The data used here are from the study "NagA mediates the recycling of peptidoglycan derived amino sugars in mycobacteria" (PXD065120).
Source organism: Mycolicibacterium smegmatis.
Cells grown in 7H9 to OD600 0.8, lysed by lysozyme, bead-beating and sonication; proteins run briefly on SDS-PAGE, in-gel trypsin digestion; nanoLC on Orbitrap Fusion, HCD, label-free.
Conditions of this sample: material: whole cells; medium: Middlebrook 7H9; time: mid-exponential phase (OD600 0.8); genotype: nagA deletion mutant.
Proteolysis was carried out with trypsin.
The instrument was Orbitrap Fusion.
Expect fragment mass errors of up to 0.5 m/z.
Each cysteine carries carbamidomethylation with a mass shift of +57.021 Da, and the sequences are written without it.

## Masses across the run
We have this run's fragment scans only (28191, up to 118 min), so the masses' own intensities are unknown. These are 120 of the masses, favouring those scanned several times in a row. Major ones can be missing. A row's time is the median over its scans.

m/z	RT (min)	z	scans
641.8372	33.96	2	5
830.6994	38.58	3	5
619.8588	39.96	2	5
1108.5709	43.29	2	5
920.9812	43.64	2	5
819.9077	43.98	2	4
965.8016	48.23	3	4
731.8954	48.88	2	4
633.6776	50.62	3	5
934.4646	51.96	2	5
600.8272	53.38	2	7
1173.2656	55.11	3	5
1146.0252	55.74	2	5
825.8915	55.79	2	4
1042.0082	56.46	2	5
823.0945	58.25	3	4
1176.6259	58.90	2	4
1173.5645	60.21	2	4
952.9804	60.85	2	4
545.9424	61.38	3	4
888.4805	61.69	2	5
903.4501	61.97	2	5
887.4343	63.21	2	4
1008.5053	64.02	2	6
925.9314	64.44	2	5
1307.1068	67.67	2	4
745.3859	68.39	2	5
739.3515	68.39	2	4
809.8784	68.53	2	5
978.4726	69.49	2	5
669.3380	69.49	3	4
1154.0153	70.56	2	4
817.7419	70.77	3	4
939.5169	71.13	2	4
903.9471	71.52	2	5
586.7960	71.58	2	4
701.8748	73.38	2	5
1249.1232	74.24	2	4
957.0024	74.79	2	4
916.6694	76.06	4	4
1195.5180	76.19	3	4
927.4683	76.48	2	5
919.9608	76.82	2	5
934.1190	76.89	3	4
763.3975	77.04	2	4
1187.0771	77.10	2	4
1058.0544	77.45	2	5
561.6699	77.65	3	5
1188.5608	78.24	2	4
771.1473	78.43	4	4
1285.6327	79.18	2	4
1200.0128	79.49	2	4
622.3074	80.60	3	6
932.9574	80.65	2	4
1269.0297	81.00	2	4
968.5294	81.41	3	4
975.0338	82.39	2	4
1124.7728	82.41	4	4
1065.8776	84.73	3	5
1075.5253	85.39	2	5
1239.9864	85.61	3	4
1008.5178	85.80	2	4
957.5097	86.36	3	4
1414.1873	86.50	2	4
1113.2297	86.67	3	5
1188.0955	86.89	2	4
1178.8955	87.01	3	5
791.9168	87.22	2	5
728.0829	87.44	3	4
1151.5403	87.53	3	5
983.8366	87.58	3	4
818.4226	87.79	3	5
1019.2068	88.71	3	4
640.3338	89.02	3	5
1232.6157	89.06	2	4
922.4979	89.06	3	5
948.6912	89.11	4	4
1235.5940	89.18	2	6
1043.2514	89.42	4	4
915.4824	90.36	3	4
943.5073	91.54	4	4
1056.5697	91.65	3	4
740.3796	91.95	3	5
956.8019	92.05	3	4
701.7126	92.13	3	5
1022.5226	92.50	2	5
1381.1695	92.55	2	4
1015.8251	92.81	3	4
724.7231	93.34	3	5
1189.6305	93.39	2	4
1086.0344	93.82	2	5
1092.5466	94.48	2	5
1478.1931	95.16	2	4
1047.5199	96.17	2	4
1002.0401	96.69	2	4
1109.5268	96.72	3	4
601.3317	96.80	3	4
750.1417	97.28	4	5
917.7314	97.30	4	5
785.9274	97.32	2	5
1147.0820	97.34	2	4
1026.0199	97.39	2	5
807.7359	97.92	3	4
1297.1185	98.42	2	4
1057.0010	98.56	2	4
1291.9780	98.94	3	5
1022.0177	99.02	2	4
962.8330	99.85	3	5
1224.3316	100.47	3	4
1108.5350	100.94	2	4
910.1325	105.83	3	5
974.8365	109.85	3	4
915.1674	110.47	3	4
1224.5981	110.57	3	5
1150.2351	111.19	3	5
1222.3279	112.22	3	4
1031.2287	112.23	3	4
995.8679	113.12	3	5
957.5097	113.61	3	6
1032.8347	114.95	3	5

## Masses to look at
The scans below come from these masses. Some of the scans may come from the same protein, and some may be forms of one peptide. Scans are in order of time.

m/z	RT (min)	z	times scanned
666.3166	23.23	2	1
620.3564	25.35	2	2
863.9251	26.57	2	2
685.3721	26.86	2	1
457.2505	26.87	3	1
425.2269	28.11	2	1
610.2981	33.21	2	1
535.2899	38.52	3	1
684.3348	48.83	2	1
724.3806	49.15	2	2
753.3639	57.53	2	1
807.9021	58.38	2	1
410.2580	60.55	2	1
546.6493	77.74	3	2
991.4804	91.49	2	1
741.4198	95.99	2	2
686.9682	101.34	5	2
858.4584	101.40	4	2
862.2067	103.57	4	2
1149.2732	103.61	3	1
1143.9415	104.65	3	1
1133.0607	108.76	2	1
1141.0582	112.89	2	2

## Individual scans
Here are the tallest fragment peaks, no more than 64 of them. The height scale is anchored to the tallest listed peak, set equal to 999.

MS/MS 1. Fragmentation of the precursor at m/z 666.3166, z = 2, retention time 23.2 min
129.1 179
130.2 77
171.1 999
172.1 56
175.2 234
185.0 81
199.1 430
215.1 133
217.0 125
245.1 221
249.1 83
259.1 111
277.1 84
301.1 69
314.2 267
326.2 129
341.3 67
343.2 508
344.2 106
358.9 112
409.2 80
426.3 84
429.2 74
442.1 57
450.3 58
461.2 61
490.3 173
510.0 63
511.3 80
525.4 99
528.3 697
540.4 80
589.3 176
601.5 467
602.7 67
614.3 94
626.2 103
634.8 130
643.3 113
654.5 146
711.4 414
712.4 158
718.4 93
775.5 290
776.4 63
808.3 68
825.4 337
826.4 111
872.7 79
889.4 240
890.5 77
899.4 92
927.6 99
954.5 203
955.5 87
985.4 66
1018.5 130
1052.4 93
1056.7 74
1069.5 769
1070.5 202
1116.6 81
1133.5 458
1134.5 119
Proposed sequence: VVDENGEVM[+15.9949]PAR
Confidence: very high
Lower-ranked matches: none
Fragment matches: a2 (171.1) | b10-NH3 (1069.5) | y3 (343.2) | y10 (1133.5) | b2 (199.1) | y7 (775.5) | b3 (314.2) | y8 (889.4) | y1 (175.2) | b10-NH3 13C (1070.5) | y5 (589.3) | y4 (490.3) | y9 (1018.5) | y3-NH3 (326.2) | y10 13C (1134.5) | b6 (614.3) | y6 (718.4) | y8 13C (890.5) | y9++ (510.0) | y7 13C (776.4)

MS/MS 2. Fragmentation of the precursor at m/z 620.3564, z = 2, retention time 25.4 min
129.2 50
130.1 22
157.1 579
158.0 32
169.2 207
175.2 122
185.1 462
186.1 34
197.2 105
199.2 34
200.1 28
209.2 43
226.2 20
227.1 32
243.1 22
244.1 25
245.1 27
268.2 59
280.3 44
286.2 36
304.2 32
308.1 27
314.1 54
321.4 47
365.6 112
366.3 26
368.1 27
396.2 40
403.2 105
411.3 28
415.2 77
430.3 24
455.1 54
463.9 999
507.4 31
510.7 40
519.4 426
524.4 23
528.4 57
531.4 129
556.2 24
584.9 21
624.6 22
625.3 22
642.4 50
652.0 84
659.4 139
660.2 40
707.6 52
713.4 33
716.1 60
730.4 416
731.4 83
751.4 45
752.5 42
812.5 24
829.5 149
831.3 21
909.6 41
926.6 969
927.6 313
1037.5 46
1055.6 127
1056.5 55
Proposed sequence: ALEPVAQKVER
Confidence: very high
Lower-ranked matches: none
Fragment matches: y8++ (463.9) | y8 (926.6) | a2 (157.1) | b2 (185.1) | y9-H2O++ (519.4) | y6 (730.4) | y8 13C (927.6) | y7 (829.5) | y5 (659.4) | y4 (531.4) | y9 (1055.6) | y1 (175.2) | y6++ (365.6) | y3 (403.2) | y6 13C (731.4) | y7++ (415.2) | y9++ (528.4) | y9 13C (1056.5) | b3 (314.1) | y5-NH3 (642.4) | y5 13C (660.2) | y6-NH3 (713.4) | y2 (304.2) | b4 (411.3) | y7-NH3 (812.5) | y10++ (584.9)

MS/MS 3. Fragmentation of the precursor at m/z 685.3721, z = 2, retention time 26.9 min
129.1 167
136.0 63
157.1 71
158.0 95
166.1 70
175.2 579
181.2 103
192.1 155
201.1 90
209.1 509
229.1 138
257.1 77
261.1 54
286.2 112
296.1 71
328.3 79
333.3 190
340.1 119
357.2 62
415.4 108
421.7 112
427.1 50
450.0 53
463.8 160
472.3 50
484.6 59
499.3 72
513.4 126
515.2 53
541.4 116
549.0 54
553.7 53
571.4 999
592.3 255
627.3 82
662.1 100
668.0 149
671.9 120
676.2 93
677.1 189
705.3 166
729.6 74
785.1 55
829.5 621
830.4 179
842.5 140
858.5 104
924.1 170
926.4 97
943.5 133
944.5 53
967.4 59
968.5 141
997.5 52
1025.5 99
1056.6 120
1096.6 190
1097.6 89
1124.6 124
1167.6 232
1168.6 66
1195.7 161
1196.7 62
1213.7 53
Proposed sequence: VEGVRPGCAVAVR
Confidence: very high
Lower-ranked matches: none
Fragment matches: y11++ (571.4) | y8 (829.5) | y1 (175.2) | a12 (1167.6) | b11 (1096.6) | y8 13C (830.4) | b12 (1195.7) | b9++ (463.8) | b2 (229.1) | a5 or b10++ (513.4) | y11-NH3 (1124.6) | b5 (541.4) | b3 (286.2) | y8++ (415.4) | b10 (1025.5) | b9 (926.4) | y1-NH3 (158.0) | parent-H2O++ (676.2) | a2 (201.1) | b11 13C (1097.6) | y3-NH3 (328.3) | y1-H2O (157.1) | a4 (357.2) | b12 13C (1196.7) | b11++ (549.0) | y5 (515.2) | a10 (997.5)

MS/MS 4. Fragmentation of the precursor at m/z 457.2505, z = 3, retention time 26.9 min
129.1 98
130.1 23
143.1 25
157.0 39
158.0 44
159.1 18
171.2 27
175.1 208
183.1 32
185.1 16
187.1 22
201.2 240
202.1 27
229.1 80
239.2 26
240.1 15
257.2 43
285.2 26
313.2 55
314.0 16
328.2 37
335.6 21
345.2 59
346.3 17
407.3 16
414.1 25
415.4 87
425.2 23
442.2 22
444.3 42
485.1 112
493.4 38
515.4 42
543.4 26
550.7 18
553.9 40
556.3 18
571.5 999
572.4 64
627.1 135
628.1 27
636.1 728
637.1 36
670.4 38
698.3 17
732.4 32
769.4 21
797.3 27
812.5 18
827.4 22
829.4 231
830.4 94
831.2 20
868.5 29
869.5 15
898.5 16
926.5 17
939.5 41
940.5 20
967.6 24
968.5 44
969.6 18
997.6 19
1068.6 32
Same neutral mass as scan 3, at another charge and at about the same time. Shared peaks include that scan's b2, b9, y1, y5, y8, y8++ and y11++.
Proposed sequence: VEGVRPGCAVAVR
Confidence: very high
Lower-ranked matches: none
Fragment matches: y11++ (571.5) | y12++ (636.1) | a2 (201.2) | y8 (829.4) | y1 (175.1) | y12-H2O++ (627.1) | y8 13C (830.4) | y8++ (415.4) | b2 (229.1) | y3 (345.2) | y9-NH3 (968.5) | y2-NH3 (257.2) | y5 (515.4) | y4 (444.3) | y9++ (493.4) | y3-NH3 (328.2) | y7 (732.4) | y9-NH3 13C (969.6) | b9 (926.5)

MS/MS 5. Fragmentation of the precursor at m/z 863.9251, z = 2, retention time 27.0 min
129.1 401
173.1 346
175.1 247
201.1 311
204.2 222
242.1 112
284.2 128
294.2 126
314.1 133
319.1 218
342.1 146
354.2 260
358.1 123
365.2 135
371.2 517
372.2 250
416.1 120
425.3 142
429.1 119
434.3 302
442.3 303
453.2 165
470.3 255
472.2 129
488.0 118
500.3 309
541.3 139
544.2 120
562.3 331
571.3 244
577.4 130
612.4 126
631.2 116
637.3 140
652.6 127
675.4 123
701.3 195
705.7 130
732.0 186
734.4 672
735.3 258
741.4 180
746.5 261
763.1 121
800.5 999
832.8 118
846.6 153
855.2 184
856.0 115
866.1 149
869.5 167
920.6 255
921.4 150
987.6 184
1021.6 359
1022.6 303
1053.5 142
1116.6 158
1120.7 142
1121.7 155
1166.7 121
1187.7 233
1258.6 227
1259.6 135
Proposed sequence: TVTTGM[+15.9949]VTGEPHEPVR
Confidence: very high
Lower-ranked matches: none
Fragment matches: y6 (734.4) | y3 (371.2) | y9 (1021.6) | a2 (173.1) | b2 (201.1) | y4 (500.3) | b5-H2O (442.3) | y6 13C (735.3) | y8 (920.6) | y1 (175.1) | parent-H2O++ (855.2) | y8 13C (921.4) | y10 (1120.7) | y5 (637.3) | b3-H2O (284.2)

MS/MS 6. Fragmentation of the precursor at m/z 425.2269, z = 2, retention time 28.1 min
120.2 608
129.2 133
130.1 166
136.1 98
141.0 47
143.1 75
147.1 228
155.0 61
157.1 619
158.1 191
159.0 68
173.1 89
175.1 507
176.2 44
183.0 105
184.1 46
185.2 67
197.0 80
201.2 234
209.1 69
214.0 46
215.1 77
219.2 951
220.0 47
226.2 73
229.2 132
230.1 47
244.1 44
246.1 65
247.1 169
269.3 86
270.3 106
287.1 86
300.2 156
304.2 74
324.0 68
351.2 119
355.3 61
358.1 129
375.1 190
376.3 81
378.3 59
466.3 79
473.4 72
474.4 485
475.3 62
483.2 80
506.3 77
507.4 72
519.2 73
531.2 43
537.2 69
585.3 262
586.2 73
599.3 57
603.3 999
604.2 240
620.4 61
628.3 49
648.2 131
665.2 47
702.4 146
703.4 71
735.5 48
Proposed sequence: FVEVAER
Confidence: very high
Lower-ranked matches: none
Fragment matches: y5 (603.3) | a2 (219.2) | y1-H2O (157.1) | y1 (175.1) | y4 (474.4) | y5-H2O (585.3) | y5 13C (604.2) | y3 (375.1) | b2 (247.1) | y6 (702.4) | b2-H2O (229.2) | b3-H2O or y3-NH3 (358.1) | y2-NH3 (287.1) | y2 (304.2) | y5-H2O 13C (586.2) | y6 13C (703.4)

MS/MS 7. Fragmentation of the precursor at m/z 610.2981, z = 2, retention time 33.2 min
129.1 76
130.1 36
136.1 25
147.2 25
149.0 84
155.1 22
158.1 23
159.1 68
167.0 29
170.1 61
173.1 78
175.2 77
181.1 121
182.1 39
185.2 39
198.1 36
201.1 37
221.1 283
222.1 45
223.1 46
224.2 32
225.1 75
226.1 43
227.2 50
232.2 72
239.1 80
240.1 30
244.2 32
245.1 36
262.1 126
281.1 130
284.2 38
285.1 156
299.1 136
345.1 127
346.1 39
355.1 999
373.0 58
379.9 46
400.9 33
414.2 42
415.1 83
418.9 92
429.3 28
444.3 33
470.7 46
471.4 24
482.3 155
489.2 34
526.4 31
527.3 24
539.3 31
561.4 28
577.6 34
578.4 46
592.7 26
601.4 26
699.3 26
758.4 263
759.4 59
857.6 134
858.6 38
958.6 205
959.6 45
Proposed sequence: NM[+15.9949]TVFEHLGR
Confidence: very high
Lower-ranked matches: none
Fragment matches: y6 (758.4) | y8 (958.6) | y4 (482.3) | y7 (857.6) | b3-H2O or y3 (345.1) | b2 (262.1) | y1 (175.2) | y2 (232.2) | y6 13C (759.4) | y8 13C (959.6) | y7 13C (858.6) | b2-NH3 (245.1) | b4-H2O (444.3) | y1-NH3 (158.1)

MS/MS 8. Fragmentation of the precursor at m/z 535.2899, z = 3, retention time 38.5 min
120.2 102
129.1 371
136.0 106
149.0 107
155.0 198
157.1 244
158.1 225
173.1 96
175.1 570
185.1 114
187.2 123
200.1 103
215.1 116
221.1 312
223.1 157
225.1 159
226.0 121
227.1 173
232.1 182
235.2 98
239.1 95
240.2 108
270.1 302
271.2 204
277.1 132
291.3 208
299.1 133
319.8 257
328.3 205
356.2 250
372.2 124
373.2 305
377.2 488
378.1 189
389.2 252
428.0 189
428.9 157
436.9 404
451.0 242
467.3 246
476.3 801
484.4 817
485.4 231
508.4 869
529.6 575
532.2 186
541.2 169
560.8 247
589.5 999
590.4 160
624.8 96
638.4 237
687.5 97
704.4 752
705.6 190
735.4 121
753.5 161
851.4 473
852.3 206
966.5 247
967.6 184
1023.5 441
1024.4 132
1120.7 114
Proposed sequence: RQAKPGDFDLSTLR
Confidence: very high
Lower-ranked matches: none
Fragment matches: y5 (589.5) | b9++ (508.4) | b4 (484.4) | y4 (476.3) | y6 (704.4) | parent-H2O+++ (529.6) | y1 (175.1) | b7++ (377.2) | y7 (851.4) | y9 (1023.5) | a1 (129.1) | y2-H2O (270.1) | b6++ (319.8) | y3 (389.2) | b3 (356.2) | y8 (966.5) | y10++ (560.8) | b4-NH3 (467.3) | y1-H2O (157.1) | b8++ (451.0) | b6 (638.4) | b4 13C (485.4) | b5++ (291.3) | y7 13C (852.3) | y6 13C (705.6) | y8 13C (967.6) | b7 (753.5) | y5 13C (590.4) | y9 13C (1024.4) | b7-H2O (735.4) | y10 (1120.7) | F immonium (120.2) | y11++ (624.8)

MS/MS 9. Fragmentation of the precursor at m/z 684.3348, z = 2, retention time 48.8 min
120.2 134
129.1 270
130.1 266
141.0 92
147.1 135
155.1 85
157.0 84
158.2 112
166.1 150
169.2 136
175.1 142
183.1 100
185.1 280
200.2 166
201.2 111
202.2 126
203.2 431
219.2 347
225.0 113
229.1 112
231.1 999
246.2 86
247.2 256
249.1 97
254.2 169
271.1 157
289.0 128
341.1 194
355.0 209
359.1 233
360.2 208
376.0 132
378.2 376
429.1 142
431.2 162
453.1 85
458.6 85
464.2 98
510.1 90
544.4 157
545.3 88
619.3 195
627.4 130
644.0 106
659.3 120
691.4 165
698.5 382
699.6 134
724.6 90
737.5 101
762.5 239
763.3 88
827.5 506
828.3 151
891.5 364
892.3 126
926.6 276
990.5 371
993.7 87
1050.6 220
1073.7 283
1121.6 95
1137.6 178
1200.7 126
Proposed sequence: TEFVEAM[+15.9949]LAANR
Confidence: very high
Lower-ranked matches: none
Fragment matches: b2 (231.1) | a2 (203.2) | b3 (378.2) | y9 (990.5) | y8 (891.5) | y7 (762.5) | y3 or b3-H2O (360.2) | y10 (1137.6) | y6 (691.4) | y4 (431.2) | y5 (544.4) | y2-H2O (271.1) | y1 (175.1) | F immonium (120.2) | y2 (289.0) | b6-H2O (659.3) | y7 13C (763.3)

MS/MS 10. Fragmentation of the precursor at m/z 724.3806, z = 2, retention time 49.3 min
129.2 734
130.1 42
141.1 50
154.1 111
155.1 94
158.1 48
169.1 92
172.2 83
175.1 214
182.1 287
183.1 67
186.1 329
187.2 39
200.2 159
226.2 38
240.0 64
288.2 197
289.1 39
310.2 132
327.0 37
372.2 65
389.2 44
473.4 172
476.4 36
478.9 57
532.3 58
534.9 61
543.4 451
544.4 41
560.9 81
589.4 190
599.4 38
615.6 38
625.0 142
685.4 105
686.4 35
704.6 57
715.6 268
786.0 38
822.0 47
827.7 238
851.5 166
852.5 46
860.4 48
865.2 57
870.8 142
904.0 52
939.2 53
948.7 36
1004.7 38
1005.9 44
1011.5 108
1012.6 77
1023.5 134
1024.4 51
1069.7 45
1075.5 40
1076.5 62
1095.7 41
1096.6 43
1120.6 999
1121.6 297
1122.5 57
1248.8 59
Compared with scan 8, this peptide measures about 156.10 Da lighter. Recurring here: that scan's y3, y4, y5, y7, y9, y10, y10++ and y11++. Shifted by that mass: that scan's b3 to 200.2 (b2 here).
Proposed sequence: QAKPGDFDLSTLR
Confidence: very high
Lower-ranked matches: none
Fragment matches: y10 (1120.6) | y10 13C (1121.6) | b2-H2O (182.1) | parent-H2O++ (715.6) | y1 (175.1) | y2 (288.2) | y5 (589.4) | y7 (851.5) | b2 (200.2) | y11++ (625.0) | y9 (1023.5) | b3-H2O (310.2) | a2 (172.2) | y10++ (560.9) | y3-NH3 (372.2) | y11 (1248.8) | y9 13C (1024.4) | y1-NH3 (158.1) | y7 13C (852.5) | y3 (389.2) | y4 (476.4)

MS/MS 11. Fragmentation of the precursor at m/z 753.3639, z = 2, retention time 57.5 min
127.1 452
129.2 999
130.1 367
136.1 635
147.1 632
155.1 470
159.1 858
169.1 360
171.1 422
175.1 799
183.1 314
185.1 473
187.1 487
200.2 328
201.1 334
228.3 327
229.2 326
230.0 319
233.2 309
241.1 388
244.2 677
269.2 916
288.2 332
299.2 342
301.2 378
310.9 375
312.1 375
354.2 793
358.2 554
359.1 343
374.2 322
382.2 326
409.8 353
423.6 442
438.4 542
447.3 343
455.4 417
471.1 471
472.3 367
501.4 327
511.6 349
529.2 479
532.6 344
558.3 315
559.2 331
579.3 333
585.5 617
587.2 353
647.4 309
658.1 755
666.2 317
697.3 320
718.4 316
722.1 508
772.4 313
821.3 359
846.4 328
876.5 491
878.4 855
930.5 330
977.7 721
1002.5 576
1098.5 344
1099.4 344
Proposed sequence: GPNLM[+15.9949]VGYWNNPK
Confidence: very high
Lower-ranked matches: none
Fragment matches: y1-H2O (129.2) | b3 (269.2) | W immonium (159.1) | y7 (878.4) | y2 (244.2) | Y immonium (136.1) | y1 (147.1) | y3 (358.2) | b5 (529.2) | b2 (155.1) | a2 (127.1) | a3 (241.1) | y4 (472.3) | y6 (821.3) | b4 (382.2)

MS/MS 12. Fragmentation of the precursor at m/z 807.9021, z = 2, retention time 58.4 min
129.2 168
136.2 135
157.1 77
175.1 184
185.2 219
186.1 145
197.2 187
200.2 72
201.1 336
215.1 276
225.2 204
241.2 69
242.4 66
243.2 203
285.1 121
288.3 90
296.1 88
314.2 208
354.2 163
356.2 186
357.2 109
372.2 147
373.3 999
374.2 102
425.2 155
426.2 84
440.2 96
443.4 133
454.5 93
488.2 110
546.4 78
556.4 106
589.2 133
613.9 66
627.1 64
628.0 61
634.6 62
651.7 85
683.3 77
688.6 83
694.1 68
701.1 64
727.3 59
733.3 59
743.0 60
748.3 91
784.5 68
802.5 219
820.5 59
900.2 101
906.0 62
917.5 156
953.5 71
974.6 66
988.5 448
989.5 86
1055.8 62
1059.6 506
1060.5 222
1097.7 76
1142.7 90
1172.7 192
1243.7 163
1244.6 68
Proposed sequence: ELEALAADNVTDPTR
Confidence: very high
Lower-ranked matches: none
Fragment matches: y3 (373.3) | y10 (1059.6) | y9 (988.5) | a2 (215.1) | y10 13C (1060.5) | y7 (802.5) | b2-H2O (225.2) | b2 (243.2) | y11 (1172.7) | y3-NH3 (356.2) | y1 (175.1) | b3-H2O (354.2) | y12 (1243.7) | y8 (917.5) | b4-H2O (425.2) | b3 (372.2) | b4 (443.4) | y4 (488.2) | b5 (556.4) | y3 13C (374.2) | y9 13C (989.5) | y1-H2O (157.1) | y12 13C (1244.6) | y7-H2O (784.5)

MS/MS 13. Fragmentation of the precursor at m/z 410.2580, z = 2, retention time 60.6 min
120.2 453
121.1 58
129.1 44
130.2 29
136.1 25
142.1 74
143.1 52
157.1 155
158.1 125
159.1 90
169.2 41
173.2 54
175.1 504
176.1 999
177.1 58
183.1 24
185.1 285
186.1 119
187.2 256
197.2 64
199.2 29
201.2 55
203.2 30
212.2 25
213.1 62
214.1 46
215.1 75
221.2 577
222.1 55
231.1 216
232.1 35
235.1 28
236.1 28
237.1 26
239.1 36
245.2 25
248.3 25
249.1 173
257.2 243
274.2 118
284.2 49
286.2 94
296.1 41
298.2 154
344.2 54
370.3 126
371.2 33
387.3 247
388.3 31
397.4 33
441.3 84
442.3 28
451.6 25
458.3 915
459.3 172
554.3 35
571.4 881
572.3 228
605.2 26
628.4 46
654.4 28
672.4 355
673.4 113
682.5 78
Proposed sequence: FTIALVR
Confidence: very high
Lower-ranked matches: none
Fragment matches: y4 (458.3) | y5 (571.4) | a2 (221.2) | y1 (175.1) | y6 (672.4) | y3 (387.3) | y2-NH3 (257.2) | y5 13C (572.3) | b2-H2O (231.1) | b2 (249.1) | y4 13C (459.3) | y1-H2O (157.1) | y3-NH3 (370.3) | y2 (274.2) | y6 13C (673.4) | y5++ (286.2) | y4-NH3 (441.3) | b3-H2O (344.2) | y3-NH3 13C (371.2) | y3 13C (388.3) | y6-H2O (654.4) | y4-NH3 13C (442.3)

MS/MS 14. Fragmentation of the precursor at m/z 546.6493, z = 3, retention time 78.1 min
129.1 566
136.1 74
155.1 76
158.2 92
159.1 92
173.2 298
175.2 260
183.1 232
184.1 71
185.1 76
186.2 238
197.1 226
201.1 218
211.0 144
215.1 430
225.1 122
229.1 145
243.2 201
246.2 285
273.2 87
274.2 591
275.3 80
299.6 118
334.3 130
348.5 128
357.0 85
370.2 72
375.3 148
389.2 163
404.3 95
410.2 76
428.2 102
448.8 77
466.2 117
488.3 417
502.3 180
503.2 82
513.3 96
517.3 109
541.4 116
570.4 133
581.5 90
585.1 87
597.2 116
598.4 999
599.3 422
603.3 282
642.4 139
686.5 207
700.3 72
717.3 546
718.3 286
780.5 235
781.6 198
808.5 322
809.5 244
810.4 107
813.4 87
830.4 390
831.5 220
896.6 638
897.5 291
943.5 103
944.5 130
Proposed sequence: RLASLGPLLNDLEAR
Confidence: very high
Lower-ranked matches: none
Fragment matches: b6 (598.4) | a1 (129.1) | y6 (717.3) | b4++ (215.1) | b6 13C (599.3) | y4 (488.3) | y7 (830.4) | b8 (808.5) | y6 13C (718.3) | y2 (246.2) | y5 (603.3) | y1 (175.2) | y7 13C (831.5) | y3 (375.3) | y2-NH3 (229.1) | a6 (570.4) | b7++ (348.5) | b5 (541.4) | y8 (943.5) | a5 (513.3) | y7-NH3 (813.4) | b4-H2O (410.2) | y6-NH3 (700.3)

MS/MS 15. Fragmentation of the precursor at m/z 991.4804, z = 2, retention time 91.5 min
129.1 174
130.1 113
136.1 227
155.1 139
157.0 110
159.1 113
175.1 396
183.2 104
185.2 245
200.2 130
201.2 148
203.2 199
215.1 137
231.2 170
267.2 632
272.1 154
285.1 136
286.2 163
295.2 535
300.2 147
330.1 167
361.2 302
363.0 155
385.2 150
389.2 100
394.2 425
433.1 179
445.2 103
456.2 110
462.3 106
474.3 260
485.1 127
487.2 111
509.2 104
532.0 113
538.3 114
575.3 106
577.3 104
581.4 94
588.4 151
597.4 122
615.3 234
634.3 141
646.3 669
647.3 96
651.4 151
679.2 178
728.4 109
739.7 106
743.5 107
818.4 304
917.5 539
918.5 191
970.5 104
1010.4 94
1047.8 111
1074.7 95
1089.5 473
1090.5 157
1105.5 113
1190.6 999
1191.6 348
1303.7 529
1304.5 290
Proposed sequence: M[+15.9949]FVDGLITGDVGDATLGER
Confidence: very high
Lower-ranked matches: none
Fragment matches: y12 (1190.6) | y6 (646.3) | a2 (267.2) | y9 (917.5) | b2 (295.2) | y13 (1303.7) | y11 (1089.5) | b3 (394.2) | y1 (175.1) | y12 13C (1191.6) | y8 (818.4) | y3 (361.2) | y13 13C (1304.5) | y4 (474.3) | y9 13C (918.5) | b6 (679.2) | y2-H2O (286.2) | y11 13C (1090.5) | a6 (651.4) | a5 (538.3) | y5 (575.3) | b4 (509.2) | y6 13C (647.3)

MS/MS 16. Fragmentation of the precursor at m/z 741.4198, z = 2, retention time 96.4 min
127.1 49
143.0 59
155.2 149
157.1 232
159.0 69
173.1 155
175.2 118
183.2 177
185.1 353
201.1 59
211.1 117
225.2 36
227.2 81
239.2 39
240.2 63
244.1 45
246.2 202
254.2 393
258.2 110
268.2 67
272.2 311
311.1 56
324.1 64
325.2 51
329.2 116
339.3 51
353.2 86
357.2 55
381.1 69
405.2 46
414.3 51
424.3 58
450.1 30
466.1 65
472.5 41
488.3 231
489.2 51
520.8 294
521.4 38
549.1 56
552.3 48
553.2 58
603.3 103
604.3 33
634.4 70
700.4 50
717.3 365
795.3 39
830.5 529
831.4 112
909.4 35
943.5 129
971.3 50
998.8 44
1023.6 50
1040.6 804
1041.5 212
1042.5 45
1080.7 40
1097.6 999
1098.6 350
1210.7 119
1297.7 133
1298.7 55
Against scan 14, this peptide measures about 156.10 Da lighter. Recurring here: scan 14's y1, y2, y4, y5, y6, y7 and y8.
Proposed sequence: LASLGPLLNDLEAR
Confidence: very high
Lower-ranked matches: none
Fragment matches: y10 (1097.6) | y9 (1040.6) | y7 (830.5) | b3-H2O (254.2) | y6 (717.3) | b2 (185.1) | y10 13C (1098.6) | b3 (272.2) | y9++ (520.8) | a2 or y1-H2O (157.1) | y4 (488.3) | y9 13C (1041.5) | y2 (246.2) | y12 (1297.7) | y8 (943.5) | y11 (1210.7) | y1 (175.2) | y7 13C (831.4) | y5 (603.3) | b7-H2O (634.4) | b5-H2O (424.3) | y12 13C (1298.7) | a5 (414.3) | y4 13C (489.2) | y6-NH3 (700.4) | y9-NH3 (1023.6) | y8++ (472.5) | y10-NH3 (1080.7) | y5 13C (604.3)

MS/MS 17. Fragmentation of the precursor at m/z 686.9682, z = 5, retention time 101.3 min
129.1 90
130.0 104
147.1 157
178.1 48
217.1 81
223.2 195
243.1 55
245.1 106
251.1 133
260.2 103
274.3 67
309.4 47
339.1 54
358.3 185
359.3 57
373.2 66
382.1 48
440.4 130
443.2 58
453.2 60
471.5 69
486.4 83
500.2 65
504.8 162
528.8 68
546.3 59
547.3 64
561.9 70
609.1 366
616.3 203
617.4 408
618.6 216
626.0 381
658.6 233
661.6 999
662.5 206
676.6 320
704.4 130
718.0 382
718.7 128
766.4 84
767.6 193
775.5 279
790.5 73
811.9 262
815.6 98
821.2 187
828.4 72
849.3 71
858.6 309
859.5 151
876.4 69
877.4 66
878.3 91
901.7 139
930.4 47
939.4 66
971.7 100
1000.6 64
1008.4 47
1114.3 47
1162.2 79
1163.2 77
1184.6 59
Proposed sequence: HIEDRLDEIEALVVTHAHEDHIGAIPFLLK
Confidence: very high
Lower-ranked matches: none
Fragment matches: b11++ (661.6) | y5 (617.4) | b12++ (718.0) | b10++ (626.0) | y8 (858.6) | y5 13C (618.6) | a2 (223.2) | b13++ (767.6) | b8++ (504.8) | y1 (147.1) | y8 13C (859.5) | b2 (251.1) | b7++ (440.4) | y19+++ (704.4) | y1-NH3 (130.0) | y2 (260.2) | y9 or b17++ (971.7) | y1-H2O (129.1) | y9++ (486.4) | b20++ (1162.2) | y3 (373.2) | y2-NH3 (243.1) | y5++ (309.4) | b8 (1008.4)

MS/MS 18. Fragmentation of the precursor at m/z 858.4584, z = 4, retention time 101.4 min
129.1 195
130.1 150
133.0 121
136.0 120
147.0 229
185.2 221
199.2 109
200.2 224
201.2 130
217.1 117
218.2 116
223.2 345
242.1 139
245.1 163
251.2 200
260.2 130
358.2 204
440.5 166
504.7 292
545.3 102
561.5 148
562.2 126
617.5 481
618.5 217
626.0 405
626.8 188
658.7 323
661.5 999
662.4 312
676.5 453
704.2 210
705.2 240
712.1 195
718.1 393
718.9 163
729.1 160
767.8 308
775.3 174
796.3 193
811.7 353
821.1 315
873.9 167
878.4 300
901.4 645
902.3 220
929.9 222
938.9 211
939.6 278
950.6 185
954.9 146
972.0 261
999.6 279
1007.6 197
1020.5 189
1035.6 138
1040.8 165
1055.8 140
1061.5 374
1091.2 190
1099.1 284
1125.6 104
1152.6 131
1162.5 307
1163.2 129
The same neutral mass as scan 17, at another charge and at about the same time. Recurring here: scan 17's b11++, b12++, b13++, b20++, y1, y2, y5 and y19+++.
Proposed sequence: HIEDRLDEIEALVVTHAHEDHIGAIPFLLK
Confidence: very high
Lower-ranked matches: none
Fragment matches: b11++ (661.5) | b24+++ (901.4) | y5 (617.5) | b10++ (626.0) | b12++ (718.1) | a2 (223.2) | b21+++ (821.1) | b13++ (767.8) | b20++ (1162.5) | b8++ (504.7) | b17++ or y9 (972.0) | y1 (147.0) | y5 13C (618.5) | y19+++ (704.2) | b2 (251.2) | y1-H2O (129.1) | y20++ (1091.2) | b27+++ (1020.5) | b20+++ (775.3) | b7++ (440.5) | b9++ (561.5) | y19++ (1055.8) | y2-H2O (242.1) | y2 (260.2)

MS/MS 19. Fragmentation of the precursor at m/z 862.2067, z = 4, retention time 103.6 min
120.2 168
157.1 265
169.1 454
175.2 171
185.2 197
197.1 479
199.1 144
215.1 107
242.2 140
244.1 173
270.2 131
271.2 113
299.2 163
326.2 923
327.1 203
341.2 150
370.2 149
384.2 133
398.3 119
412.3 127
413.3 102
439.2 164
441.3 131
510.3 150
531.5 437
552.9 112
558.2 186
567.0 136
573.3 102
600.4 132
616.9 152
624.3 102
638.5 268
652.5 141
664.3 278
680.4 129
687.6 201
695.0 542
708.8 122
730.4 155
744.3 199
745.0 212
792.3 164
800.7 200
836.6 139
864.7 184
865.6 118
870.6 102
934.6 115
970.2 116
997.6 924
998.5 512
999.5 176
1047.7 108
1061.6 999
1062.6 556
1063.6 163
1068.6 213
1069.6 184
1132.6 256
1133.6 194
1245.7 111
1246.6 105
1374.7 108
Proposed sequence: IAGGLAAAGIGHGDAVGVLAGFPVEIAPTAQGVWM[+15.9949]R
Confidence: very high
Lower-ranked matches: none
Fragment matches: y9 (1061.6) | y9 13C (1062.6) | b17++ (695.0) | y9++ (531.5) | y5 (664.3) | a2 or y1-H2O (157.1) | y10 (1132.6) | b18++ (744.3) | b2 (185.2) | y10 13C (1133.6) | y1 (175.2) | F immonium (120.2) | y6 (792.3) | b4 (299.2) | b15++ (616.9) | b3 (242.2) | b20++ (836.6) | y10++ (567.0) | b5 (412.3) | y11 (1245.7) | y12 (1374.7) | y11 13C (1246.6)

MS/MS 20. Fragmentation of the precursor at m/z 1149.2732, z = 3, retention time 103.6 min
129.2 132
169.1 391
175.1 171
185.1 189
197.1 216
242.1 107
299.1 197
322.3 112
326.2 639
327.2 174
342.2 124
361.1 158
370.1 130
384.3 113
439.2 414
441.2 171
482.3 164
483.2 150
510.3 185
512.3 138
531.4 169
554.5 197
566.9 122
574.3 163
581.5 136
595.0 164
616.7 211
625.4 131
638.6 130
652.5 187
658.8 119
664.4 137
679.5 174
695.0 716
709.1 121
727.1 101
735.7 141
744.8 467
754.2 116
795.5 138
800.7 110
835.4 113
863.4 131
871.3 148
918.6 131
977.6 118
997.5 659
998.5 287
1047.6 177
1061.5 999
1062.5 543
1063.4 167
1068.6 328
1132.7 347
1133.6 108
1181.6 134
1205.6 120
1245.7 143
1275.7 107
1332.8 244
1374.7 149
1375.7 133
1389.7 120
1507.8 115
The same neutral mass as scan 19, in a different charge state and at about the same time. The peaks in common include that scan's y1, y5, y9, y9++, y10, y10++, y11 and y12.
Proposed sequence: IAGGLAAAGIGHGDAVGVLAGFPVEIAPTAQGVWM[+15.9949]R
Confidence: very high
Lower-ranked matches: none
Fragment matches: y9 (1061.5) | b17++ (695.0) | y9 13C (1062.5) | b18++ (744.8) | y10 (1132.7) | b4 (299.1) | b7 (554.5) | b2 (185.1) | y1 (175.1) | y9++ (531.4) | y12 (1374.7) | y11 (1245.7) | b10 (795.5) | y5 (664.4) | b14++ (581.5) | y12 13C (1375.7) | b8 (625.4) | y7 (863.4) | y10++ (566.9) | a5 (384.3) | y2 (322.3) | y10 13C (1133.6) | b3 (242.1)

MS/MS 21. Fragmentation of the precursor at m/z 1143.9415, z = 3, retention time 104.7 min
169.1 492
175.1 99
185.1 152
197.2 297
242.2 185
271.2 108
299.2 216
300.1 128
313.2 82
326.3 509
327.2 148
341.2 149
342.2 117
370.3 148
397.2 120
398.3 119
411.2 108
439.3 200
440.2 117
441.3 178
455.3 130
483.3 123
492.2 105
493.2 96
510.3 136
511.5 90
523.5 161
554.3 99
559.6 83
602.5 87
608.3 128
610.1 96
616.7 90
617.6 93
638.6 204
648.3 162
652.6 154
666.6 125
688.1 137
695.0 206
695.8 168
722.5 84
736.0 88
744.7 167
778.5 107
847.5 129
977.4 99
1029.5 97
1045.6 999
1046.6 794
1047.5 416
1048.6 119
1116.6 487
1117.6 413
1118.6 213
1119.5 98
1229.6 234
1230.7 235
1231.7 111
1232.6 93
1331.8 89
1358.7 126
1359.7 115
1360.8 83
Compared with scan 19, this peptide measures about 16.00 Da lighter. Shared peaks include that scan's b2, b3, b4, b15++, b17++, b18++ and y1. Shifted by that mass: that scan's y5 to 648.3, y9 to 1045.6, y10 to 1116.6, y11 to 1229.6, y12 to 1358.7.
Proposed sequence: IAGGLAAAGIGHGDAVGVLAGFPVEIAPTAQGVWMR
Confidence: very high
Lower-ranked matches: none
Fragment matches: y9 (1045.6) | y10 (1116.6) | y10 13C (1117.6) | y11 (1229.6) | b4 (299.2) | b17++ (695.0) | b3 (242.2) | b18++ (744.7) | y5 (648.3) | b2 (185.1) | a6 (455.3) | y7 (847.5) | y12 (1358.7) | b16++ (666.6) | b6 (483.3) | y12 13C (1359.7) | a4 (271.2) | y3 (492.2) | b7 (554.3) | y1 (175.1) | b15++ (616.7) | b16 (1331.8)

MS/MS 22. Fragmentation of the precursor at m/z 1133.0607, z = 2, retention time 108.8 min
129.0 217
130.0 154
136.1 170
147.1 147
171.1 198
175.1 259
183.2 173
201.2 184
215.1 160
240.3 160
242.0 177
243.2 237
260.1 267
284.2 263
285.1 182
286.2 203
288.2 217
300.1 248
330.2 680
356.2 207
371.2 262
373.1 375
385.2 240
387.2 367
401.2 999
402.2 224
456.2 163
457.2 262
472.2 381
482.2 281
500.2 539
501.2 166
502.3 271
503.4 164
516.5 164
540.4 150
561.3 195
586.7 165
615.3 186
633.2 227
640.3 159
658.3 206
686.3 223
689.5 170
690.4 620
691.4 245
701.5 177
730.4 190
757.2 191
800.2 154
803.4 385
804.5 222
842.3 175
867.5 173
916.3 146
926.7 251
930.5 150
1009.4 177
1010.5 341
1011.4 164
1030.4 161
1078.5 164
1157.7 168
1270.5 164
Proposed sequence: TDLAVWAEDTM[+15.9949]NVIGMIELK
Confidence: very high
Lower-ranked matches: none
Fragment matches: b4 (401.2) | b3 (330.2) | y6 (690.4) | b5 (500.2) | y7 (803.4) | a5 (472.2) | a4 (373.1) | b5-H2O (482.2) | y4 (502.3) | y2 (260.1) | y6 13C (691.4) | y2-NH3 (243.2) | y5 or y11++ (633.2) | b4 13C (402.2) | b6 (686.3) | y7 13C (804.5) | y1-H2O (129.0) | a6 (658.3) | b7 (757.2) | y5-H2O (615.3) | b5 13C (501.2) | y1 (147.1)

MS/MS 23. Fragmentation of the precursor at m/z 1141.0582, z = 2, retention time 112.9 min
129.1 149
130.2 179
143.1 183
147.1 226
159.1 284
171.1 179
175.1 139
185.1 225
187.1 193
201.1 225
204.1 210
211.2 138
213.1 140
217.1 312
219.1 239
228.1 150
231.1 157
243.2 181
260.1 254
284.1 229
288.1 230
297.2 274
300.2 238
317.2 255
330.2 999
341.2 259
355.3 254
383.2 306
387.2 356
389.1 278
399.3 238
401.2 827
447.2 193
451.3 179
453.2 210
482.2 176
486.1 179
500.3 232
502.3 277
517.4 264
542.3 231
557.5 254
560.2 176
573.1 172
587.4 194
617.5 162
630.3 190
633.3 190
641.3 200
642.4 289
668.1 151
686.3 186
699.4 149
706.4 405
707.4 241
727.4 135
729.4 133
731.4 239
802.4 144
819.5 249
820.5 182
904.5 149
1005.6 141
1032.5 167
Compared with scan 22, this peptide measures about 15.99 Da heavier. Recurring here: scan 22's b3, b4, b5, b6, y1, y2 and y4. Moved by the same mass: scan 22's y6 to 706.4, y7 to 819.5.
Proposed sequence: TDLAVWAEDTM[+15.9949]NVIGM[+15.9949]IELK
Confidence: very high
Lower-ranked matches: none
Fragment matches: b3 (330.2) | b4 (401.2) | y6 (706.4) | b2 (217.1) | b4-H2O (383.2) | W immonium (159.1) | y3 (389.1) | y4 (502.3) | y2 (260.1) | y7 (819.5) | y6 13C (707.4) | b5 (500.3) | y1 (147.1) | b6 (686.3) | y2-NH3 (243.2) | b5-H2O (482.2) | y9 (1032.5) | y1-H2O (129.1) | y7-NH3 (802.4) | a7 (729.4)

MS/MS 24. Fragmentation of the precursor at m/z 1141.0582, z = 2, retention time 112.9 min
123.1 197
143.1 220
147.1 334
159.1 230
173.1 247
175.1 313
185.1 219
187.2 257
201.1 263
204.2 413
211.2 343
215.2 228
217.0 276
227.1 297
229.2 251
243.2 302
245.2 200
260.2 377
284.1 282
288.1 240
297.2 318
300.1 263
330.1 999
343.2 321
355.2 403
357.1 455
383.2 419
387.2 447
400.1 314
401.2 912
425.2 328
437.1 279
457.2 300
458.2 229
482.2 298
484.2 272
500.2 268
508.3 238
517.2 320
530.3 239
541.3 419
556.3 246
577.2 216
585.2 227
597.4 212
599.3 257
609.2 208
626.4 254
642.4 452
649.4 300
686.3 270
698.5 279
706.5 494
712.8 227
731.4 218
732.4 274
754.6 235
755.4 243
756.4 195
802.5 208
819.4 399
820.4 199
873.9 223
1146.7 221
The same precursor as scan 23 and at about the same time. The peaks in common include scan 23's b3, b4, b5, b6, y1, y2, y6 and y7.
Proposed sequence: TDLAVWAEDTM[+15.9949]NVIGM[+15.9949]IELK
Confidence: very high
Lower-ranked matches: none
Fragment matches: b3 (330.1) | b4 (401.2) | y6 (706.5) | b4-H2O (383.2) | y7 (819.4) | y2 (260.2) | y1 (147.1) | y5 (649.4) | b5-H2O (482.2) | y12++ (698.5) | b2 (217.0) | b6 (686.3) | b5 (500.2) | W immonium (159.1) | y7-NH3 (802.5) | y7 13C (820.4)

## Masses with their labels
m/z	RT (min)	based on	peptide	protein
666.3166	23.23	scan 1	VVDENGEVM[+15.9949]PAR	MSMEG_5435
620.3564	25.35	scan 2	ALEPVAQKVER	rnj
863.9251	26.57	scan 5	TVTTGM[+15.9949]VTGEPHEPVR	MSMEG_5435
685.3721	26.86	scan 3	VEGVRPGCAVAVR	MSMEG_5435
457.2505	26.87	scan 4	VEGVRPGCAVAVR	MSMEG_5435
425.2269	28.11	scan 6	FVEVAER	rnj
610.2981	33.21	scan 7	NM[+15.9949]TVFEHLGR	rnj
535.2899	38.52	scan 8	RQAKPGDFDLSTLR	MSMEG_5435
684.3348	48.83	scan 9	TEFVEAM[+15.9949]LAANR	Long-chain-fatty-acid--CoA ligase FadD13 (I7G2I8)
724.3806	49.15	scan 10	QAKPGDFDLSTLR	MSMEG_5435
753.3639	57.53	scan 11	GPNLM[+15.9949]VGYWNNPK	Long-chain-fatty-acid--CoA ligase FadD13 (I7G2I8)
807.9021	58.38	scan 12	ELEALAADNVTDPTR	rnj
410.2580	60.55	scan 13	FTIALVR	rnj
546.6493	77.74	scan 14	RLASLGPLLNDLEAR	MSMEG_5435
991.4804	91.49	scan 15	M[+15.9949]FVDGLITGDVGDATLGER	rnj
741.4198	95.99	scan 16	LASLGPLLNDLEAR	MSMEG_5435
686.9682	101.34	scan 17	HIEDRLDEIEALVVTHAHEDHIGAIPFLLK	rnj
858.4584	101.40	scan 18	HIEDRLDEIEALVVTHAHEDHIGAIPFLLK	rnj
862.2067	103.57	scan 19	IAGGLAAAGIGHGDAVGVLAGFPVEIAPTAQGVWM[+15.9949]R	MSMEG_5435
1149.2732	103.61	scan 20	IAGGLAAAGIGHGDAVGVLAGFPVEIAPTAQGVWM[+15.9949]R	MSMEG_5435
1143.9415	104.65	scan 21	IAGGLAAAGIGHGDAVGVLAGFPVEIAPTAQGVWMR	MSMEG_5435
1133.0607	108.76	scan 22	TDLAVWAEDTM[+15.9949]NVIGMIELK	MSMEG_5435
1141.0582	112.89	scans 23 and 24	TDLAVWAEDTM[+15.9949]NVIGM[+15.9949]IELK	MSMEG_5435

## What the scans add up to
- Scans 1, 3, 4, 5, 8, 10, 14, 16, 19, 20, 21, 22, 23 and 24: 9 peptides of Putative ligase MSMEG_5435/MSMEI_5285 (MSMEG_5435, A0R3D6). These scans cover residues 14-29, 42-77, 91-110, 266-279, 358-384 and 459-471 of its 545 residues.
- Scans 2, 6, 7, 12, 13, 15, 17 and 18: 7 peptides of Ribonuclease J (rnj, A0QVT2). These scans cover residues 30-39, 66-95, 107-113, 125-131, 447-465 and 503-528 of its 558 residues.
- Scans 9 and 11: 2 peptides of Long-chain-fatty-acid--CoA ligase FadD13 (MSMEI_0128, I7G2I8). These scans cover residues 87-98 and 388-400 of its 553 residues.